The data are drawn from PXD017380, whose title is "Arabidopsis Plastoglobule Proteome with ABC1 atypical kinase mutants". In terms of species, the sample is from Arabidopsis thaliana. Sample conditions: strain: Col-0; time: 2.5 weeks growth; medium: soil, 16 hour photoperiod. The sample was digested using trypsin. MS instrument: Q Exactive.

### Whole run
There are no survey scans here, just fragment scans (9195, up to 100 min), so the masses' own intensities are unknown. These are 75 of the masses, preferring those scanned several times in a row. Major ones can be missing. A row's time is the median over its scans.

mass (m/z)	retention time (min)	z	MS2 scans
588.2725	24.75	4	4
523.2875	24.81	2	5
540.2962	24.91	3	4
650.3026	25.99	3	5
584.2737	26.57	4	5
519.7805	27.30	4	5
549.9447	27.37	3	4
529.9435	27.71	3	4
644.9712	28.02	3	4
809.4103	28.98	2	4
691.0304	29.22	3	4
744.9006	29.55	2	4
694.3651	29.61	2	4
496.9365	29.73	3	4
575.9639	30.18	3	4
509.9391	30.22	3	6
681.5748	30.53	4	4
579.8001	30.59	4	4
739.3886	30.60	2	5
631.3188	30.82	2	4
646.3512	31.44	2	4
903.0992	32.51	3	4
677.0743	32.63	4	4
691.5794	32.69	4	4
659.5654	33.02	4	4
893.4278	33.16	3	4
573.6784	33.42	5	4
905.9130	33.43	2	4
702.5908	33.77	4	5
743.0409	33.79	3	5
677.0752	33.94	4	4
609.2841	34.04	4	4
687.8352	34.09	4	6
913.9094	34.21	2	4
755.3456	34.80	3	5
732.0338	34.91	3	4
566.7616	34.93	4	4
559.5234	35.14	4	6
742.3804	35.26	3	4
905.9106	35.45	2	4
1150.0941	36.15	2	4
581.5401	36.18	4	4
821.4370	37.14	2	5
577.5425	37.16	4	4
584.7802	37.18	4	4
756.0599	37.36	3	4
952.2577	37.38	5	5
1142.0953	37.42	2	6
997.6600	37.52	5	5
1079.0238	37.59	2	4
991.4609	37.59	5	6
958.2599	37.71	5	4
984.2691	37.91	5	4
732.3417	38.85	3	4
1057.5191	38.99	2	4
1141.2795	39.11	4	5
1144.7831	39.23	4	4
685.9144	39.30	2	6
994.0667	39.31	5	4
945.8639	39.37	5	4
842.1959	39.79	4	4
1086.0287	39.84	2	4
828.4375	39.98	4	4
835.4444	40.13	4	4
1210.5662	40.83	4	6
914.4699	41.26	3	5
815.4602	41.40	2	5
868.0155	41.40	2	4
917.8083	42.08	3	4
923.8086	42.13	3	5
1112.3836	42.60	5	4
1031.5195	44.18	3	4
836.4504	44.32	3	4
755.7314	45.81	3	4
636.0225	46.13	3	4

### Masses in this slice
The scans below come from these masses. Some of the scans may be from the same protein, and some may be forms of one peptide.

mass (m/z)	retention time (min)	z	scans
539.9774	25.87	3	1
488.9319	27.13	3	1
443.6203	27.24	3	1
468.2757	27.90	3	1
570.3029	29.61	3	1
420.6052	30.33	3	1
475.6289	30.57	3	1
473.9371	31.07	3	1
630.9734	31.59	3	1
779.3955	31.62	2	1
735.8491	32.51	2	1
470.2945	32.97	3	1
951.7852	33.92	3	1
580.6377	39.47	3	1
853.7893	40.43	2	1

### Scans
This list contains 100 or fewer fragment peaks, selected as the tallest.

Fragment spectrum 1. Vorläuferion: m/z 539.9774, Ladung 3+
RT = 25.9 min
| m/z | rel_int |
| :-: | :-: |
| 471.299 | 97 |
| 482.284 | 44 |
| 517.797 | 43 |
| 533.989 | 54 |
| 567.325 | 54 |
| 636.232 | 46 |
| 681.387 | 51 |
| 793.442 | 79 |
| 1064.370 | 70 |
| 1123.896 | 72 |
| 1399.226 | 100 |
Assigned peaks: 471.299 = y4; 793.442 = y7 +ANH; 517.797 = y9++ +LQ; 567.325 = y10++ +V; 681.387 = y12++ +LD
Possible sequences:
1. QKLDVLQANHPNLK: 90%

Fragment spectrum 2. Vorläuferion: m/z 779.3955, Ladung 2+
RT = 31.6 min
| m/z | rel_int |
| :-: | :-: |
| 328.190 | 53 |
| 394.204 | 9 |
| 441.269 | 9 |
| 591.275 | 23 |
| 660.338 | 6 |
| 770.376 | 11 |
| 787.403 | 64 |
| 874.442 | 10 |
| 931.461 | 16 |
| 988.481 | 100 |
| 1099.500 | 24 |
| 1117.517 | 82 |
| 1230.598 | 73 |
Assigned peaks: 591.275 = y6; 787.403 = y8 +PV; 394.204 = y8++; 874.442 = y9 +S; 931.461 = y10 +G; 988.481 = y11 +G; 1117.517 = y12 +E; 1230.598 = y13 +L; 328.190 = b3 +DLV; 441.269 = b4 +L; 1099.500 = y12-H2O; 770.376 = prec-H2O++
Possible sequences:
1. DLVLEGGSPVGTDNGK: 90%

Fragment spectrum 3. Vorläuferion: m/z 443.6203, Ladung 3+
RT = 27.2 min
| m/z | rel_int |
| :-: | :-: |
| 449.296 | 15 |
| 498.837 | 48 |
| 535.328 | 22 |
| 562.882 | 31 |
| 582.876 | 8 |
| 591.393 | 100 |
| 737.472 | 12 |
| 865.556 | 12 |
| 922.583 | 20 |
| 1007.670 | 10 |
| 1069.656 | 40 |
Assigned peaks: 449.296 = y8++; 498.837 = y9++ +V; 562.882 = y10++ +K; 591.393 = y11++ +G; 1069.656 = b10; 535.328 = b10++; 582.876 = b11-H2O++
Possible sequences:
1. FGKVTRPILGIK: 90%

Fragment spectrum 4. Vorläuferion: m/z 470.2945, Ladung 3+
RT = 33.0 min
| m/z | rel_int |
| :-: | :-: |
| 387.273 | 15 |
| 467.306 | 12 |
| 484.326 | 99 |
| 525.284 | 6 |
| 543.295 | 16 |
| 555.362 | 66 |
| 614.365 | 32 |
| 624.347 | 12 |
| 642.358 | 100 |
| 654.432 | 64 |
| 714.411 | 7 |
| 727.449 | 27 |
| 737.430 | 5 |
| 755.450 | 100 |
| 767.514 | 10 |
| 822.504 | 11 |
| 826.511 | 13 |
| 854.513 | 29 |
Assigned peaks: 387.273 = y3 +VLR; 484.326 = y4 +P; 555.362 = y5 +A; 654.432 = y6 +V; 767.514 = y7 +I; 543.295 = b5; 642.358 = b6 +V; 755.450 = b7 +I; 854.513 = b8 +V; 525.284 = b5-H2O; 624.347 = b6-H2O; 737.430 = b7-H2O; 614.365 = a6; 727.449 = a7
Possible sequences:
1. EGRLSVIVAPVLR: 99%

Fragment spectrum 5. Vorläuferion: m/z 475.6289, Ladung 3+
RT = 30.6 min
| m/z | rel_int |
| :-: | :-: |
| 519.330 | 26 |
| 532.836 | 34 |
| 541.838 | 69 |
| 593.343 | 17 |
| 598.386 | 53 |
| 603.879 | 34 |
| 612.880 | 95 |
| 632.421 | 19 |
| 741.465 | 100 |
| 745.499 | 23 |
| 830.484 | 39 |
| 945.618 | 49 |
Assigned peaks: 519.330 = y4; 632.421 = y5 +L; 745.499 = y6 +I; 945.618 = y8 +TV; 541.838 = y9++ +H; 612.880 = y11++ +AA; 532.836 = y9-H2O++; 603.879 = y11-H2O++
Possible sequences:
1. SIAAHTVILLMKK: 99%

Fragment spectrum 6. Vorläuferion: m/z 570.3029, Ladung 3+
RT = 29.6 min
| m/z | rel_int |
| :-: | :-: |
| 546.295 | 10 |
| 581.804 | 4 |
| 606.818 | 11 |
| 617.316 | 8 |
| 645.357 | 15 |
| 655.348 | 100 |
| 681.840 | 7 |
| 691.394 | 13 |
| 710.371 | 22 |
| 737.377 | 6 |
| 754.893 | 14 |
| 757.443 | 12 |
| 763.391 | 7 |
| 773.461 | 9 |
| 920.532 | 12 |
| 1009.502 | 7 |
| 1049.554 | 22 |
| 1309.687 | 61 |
Assigned peaks: 546.295 = y6; 645.357 = y7 +V; 773.461 = y8 +K; 920.532 = y9 +F; 1049.554 = y10 +E; 606.818 = y11++ +Y; 1309.687 = y12 +P; 655.348 = y12++; 754.893 = y14++ +AQ; 710.371 = y13-H2O++
Possible sequences:
1. SIAQPYEFKVGSTPGK: 99%

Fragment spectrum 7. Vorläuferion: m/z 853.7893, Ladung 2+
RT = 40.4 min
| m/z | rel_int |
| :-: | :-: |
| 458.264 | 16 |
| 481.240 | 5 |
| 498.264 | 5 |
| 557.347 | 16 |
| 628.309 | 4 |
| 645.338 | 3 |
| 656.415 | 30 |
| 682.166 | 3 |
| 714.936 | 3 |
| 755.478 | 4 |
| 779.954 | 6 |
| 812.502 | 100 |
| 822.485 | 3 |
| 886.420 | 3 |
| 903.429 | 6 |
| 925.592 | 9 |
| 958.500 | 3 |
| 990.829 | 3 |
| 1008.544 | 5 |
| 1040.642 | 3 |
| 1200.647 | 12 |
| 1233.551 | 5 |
Assigned peaks: none
Possible sequences: unidentified

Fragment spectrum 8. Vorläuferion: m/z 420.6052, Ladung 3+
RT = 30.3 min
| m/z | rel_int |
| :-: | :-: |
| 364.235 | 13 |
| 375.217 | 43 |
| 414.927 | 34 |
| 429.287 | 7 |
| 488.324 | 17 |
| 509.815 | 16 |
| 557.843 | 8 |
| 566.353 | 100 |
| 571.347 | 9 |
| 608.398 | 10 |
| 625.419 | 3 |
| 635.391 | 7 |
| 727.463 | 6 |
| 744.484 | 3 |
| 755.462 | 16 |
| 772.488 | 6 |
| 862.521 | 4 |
Assigned peaks: 488.324 = y4; 635.391 = y5 +F; 375.217 = y6++ +N; 862.521 = y7 +L; 509.815 = y8++ +R; 566.353 = y9++ +L; 625.419 = b5; 772.488 = b6 +F; 557.843 = y9-NH3++; 608.398 = b5-NH3; 755.462 = b6-NH3; 414.927 = prec-NH3+++
Possible sequences:
1. KLRLNFITVR: 99%

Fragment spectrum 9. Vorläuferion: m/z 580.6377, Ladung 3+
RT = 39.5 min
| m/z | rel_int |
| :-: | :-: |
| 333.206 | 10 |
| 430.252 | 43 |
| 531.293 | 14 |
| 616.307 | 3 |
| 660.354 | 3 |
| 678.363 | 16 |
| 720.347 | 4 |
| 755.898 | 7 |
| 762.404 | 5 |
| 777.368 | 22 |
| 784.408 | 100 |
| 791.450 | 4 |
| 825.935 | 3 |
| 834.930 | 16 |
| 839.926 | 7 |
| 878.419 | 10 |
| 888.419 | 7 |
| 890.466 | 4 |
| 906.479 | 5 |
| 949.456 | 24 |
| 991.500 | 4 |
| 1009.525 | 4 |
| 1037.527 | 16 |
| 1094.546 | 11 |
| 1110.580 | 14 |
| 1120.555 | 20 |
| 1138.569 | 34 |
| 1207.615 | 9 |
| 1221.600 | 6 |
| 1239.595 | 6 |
Assigned peaks: 430.252 = y3 +PWK; 531.293 = y4 +T; 678.363 = y5 +F; 791.450 = y6 +I; 906.479 = y7 +D; 1110.580 = y9 +GF; 1207.615 = y10 +P; 755.898 = y12++ +FR; 784.408 = y13++ +G; 834.930 = y14++ +T; 949.456 = b9; 660.354 = y5-H2O; 825.935 = y14-H2O++
Possible sequences:
1. ATGFRPGFDIFTPWK: 99%

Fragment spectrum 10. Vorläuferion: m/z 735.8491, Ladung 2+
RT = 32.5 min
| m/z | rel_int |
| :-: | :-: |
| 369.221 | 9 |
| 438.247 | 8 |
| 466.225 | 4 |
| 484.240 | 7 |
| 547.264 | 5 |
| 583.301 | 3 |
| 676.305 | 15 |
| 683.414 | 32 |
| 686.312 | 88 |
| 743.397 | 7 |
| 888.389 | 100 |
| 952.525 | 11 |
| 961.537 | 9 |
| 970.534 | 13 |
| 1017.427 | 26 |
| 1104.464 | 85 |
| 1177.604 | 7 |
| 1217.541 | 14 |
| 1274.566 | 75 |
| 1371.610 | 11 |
Assigned peaks: 547.264 = y4; 676.305 = y5 +E; 888.389 = y7 +PD; 1017.427 = y8 +E; 1104.464 = y9 +S; 1217.541 = y10 +L; 1274.566 = y11 +G; 1371.610 = y12 +P; 686.312 = y12++; 583.301 = b6; 484.240 = internal PGLSE
Possible sequences:
1. VPGLSEPDEEGWR: 99%

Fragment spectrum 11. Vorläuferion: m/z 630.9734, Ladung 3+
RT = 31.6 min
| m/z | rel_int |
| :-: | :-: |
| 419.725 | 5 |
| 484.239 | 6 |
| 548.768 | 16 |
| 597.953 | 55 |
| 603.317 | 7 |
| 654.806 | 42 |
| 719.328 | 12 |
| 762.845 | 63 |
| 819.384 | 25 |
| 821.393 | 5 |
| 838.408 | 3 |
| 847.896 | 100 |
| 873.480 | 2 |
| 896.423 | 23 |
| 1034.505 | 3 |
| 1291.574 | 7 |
Assigned peaks: 419.725 = y6++; 484.239 = y7++ +E; 548.768 = y8++ +E; 654.806 = y10++ +PD; 719.328 = y11++ +E; 762.845 = y12++ +S; 819.384 = y13++ +L; 847.896 = y14++ +G; 896.423 = y15++ +P; 597.953 = y15+++; 1291.574 = y10-NH3
Possible sequences:
1. VPGLSEPDEEGWRTYR: 99%

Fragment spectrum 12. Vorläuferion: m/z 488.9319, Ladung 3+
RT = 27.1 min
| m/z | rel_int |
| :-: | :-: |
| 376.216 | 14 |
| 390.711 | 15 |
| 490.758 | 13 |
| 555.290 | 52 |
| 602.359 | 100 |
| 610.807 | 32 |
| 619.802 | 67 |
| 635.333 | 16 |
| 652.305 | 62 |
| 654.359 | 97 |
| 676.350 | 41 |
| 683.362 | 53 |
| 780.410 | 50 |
Assigned peaks: 652.305 = y5; 780.410 = y6 +K; 390.711 = y6++; 490.758 = y8++ +TV; 555.290 = y9++ +E; 619.802 = y10++ +E; 676.350 = y11++ +I; 610.807 = y10-H2O++
Possible sequences:
1. LIEETVKSENFR: 99%

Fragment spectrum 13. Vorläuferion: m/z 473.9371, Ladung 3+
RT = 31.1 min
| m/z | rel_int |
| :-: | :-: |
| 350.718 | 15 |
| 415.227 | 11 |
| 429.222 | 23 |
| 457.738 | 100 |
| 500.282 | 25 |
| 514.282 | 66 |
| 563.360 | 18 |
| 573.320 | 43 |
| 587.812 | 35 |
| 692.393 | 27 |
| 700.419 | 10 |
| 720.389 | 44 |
Assigned peaks: 563.360 = y5; 700.419 = y6 +H; 350.718 = y6++; 573.320 = b5; 720.389 = b6 +F; 429.222 = b7++ +H; 457.738 = b8++ +G; 514.282 = b9++ +L; 587.812 = b10++ +F; 692.393 = a6
Possible sequences:
1. RVPYGFHGLFVK: 99%

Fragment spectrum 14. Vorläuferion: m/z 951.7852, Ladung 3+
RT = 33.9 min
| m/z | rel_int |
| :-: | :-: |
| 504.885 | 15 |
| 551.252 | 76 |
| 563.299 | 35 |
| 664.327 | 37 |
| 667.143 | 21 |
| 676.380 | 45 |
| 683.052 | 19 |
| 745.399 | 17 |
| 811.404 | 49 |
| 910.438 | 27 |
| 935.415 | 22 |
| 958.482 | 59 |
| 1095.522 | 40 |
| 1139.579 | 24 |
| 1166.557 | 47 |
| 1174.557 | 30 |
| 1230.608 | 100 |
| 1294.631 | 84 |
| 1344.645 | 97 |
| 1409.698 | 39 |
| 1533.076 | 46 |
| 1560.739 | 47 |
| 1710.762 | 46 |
Assigned peaks: 551.252 = y4; 664.327 = y5 +I; 811.404 = y6 +F; 958.482 = y7 +F; 1344.645 = y11; 563.299 = b6; 676.380 = b7 +L; 910.438 = b9 +SM[Oxidation]; 1095.522 = b11 +AN; 1166.557 = b12 +A; 1294.631 = b14 +GA; 745.399 = b8-H2O
Possible sequences:
1. HTGPGILSM[Oxidation]ANAGANTNGSQFFIC[Carbamidomethyl]TE[Methyl]K: 30%
2. HTGPGILSM[Oxidation]ANAGANTNGSQFFIC[Carbamidomethyl]TEK[Methyl]: 5%
Positional isomers that this scan does not fully resolve.

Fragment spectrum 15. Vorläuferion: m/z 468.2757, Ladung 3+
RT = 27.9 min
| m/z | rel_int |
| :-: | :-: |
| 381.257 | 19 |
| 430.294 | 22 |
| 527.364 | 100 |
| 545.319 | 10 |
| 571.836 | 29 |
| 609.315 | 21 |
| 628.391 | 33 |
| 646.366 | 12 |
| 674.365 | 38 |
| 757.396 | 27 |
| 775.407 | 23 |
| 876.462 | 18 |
Assigned peaks: 430.294 = y4; 527.364 = y5 +P; 628.391 = y6 +T; 571.836 = y10++; 545.319 = b4; 674.365 = b5 +E; 775.407 = b6 +T; 876.462 = b7 +T; 757.396 = b6-H2O; 646.366 = a5
Possible sequences:
1. FLRQETTPGLIK: 99%

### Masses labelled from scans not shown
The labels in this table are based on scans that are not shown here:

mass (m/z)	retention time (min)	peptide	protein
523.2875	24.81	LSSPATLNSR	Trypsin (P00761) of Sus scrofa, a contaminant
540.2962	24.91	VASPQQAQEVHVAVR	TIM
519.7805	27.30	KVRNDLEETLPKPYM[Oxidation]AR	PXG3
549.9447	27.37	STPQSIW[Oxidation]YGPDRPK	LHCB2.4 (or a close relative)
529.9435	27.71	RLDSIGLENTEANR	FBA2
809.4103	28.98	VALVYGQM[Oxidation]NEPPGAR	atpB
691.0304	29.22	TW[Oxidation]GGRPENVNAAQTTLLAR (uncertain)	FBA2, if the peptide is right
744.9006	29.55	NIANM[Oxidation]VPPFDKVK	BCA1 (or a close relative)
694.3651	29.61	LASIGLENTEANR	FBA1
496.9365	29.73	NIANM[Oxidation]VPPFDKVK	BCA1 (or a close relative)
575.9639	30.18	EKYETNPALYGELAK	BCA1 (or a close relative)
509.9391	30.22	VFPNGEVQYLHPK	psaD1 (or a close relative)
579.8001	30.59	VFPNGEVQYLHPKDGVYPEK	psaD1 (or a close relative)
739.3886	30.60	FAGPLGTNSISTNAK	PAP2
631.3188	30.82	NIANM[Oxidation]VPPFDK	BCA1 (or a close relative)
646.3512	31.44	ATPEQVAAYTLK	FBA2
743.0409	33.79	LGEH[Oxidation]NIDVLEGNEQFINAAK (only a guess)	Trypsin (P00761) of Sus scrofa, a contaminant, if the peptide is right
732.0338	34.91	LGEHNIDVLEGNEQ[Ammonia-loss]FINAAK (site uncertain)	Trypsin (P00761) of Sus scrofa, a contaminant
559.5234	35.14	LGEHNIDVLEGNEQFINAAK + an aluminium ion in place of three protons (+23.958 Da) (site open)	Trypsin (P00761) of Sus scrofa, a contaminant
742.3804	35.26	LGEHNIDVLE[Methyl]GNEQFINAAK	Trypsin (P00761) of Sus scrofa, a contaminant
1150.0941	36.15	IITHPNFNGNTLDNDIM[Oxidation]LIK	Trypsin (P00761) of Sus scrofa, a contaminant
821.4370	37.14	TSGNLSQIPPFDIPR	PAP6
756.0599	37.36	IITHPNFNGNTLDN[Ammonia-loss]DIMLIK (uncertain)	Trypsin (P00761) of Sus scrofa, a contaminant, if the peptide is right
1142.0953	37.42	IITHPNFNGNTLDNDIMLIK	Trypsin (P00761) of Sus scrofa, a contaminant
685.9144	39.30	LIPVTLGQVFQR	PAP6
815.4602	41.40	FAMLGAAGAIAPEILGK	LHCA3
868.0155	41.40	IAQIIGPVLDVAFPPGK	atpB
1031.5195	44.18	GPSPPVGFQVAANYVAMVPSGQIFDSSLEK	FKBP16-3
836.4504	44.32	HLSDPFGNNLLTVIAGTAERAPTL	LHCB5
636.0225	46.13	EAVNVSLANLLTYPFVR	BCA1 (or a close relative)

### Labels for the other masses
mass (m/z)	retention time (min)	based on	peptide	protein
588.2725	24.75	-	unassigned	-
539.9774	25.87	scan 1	QKLDVLQANHPNLK	CBR2
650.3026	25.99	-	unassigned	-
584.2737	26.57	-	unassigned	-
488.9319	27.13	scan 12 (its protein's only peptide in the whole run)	LIEETVKSENFR	PES2 (rests on one peptide)
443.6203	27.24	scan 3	FGKVTRPILGIK	DEGP1
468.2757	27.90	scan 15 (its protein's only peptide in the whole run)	FLRQETTPGLIK	GSTU13 (rests on one peptide)
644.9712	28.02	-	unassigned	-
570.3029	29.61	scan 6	SIAQPYEFKVGSTPGK	FKBP18
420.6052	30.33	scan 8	KLRLNFITVR	At1g54780
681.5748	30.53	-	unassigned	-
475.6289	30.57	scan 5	SIAAHTVILLMKK	ISPF
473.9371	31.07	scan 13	RVPYGFHGLFVK	CCD4
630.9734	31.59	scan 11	VPGLSEPDEEGWRTYR	PPD4
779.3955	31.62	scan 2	DLVLEGGSPVGTDNGK	CCD4
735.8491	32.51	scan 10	VPGLSEPDEEGWR	PPD4
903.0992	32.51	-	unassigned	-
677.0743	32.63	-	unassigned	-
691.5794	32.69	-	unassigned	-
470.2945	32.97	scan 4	EGRLSVIVAPVLR	PPD4
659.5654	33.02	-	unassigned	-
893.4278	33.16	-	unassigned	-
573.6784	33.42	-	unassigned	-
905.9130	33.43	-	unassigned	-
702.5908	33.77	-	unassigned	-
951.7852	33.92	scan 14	HTGPGILSM[Oxidation]ANAGANTNGSQFFIC[Carbamidomethyl]TE[Methyl]K (only a guess)	CYP19-1, if the peptide is right
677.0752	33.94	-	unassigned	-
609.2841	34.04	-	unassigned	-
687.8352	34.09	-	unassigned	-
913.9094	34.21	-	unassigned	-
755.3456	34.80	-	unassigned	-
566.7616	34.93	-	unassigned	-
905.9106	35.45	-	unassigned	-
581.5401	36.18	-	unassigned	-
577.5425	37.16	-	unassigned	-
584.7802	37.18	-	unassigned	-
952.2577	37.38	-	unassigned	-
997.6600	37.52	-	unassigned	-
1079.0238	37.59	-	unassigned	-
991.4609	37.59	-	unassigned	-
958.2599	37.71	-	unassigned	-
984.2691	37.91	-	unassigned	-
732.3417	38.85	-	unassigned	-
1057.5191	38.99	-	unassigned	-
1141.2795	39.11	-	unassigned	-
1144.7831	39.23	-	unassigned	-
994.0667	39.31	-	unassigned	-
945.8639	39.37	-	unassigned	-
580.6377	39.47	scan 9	ATGFRPGFDIFTPWK	At2g34460
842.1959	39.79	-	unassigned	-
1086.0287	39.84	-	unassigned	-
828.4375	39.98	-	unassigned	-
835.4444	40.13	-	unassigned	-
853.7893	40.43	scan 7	unassigned	-
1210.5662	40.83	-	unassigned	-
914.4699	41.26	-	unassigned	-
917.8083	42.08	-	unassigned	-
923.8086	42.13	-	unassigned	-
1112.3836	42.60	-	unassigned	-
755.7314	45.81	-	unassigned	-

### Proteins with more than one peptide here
- Scans 2 and 13: 2 peptides of Probable carotenoid cleavage dioxygenase 4, chloroplastic (CCD4, O49675). These scans cover residues 360-375 and 577-588 of its 595 residues.
- Scans 4, 10 and 11: 3 peptides of PsbP domain-containing protein 4, chloroplastic (PPD4, O49292). These scans cover residues 82-97 and 148-160 of its 260 residues.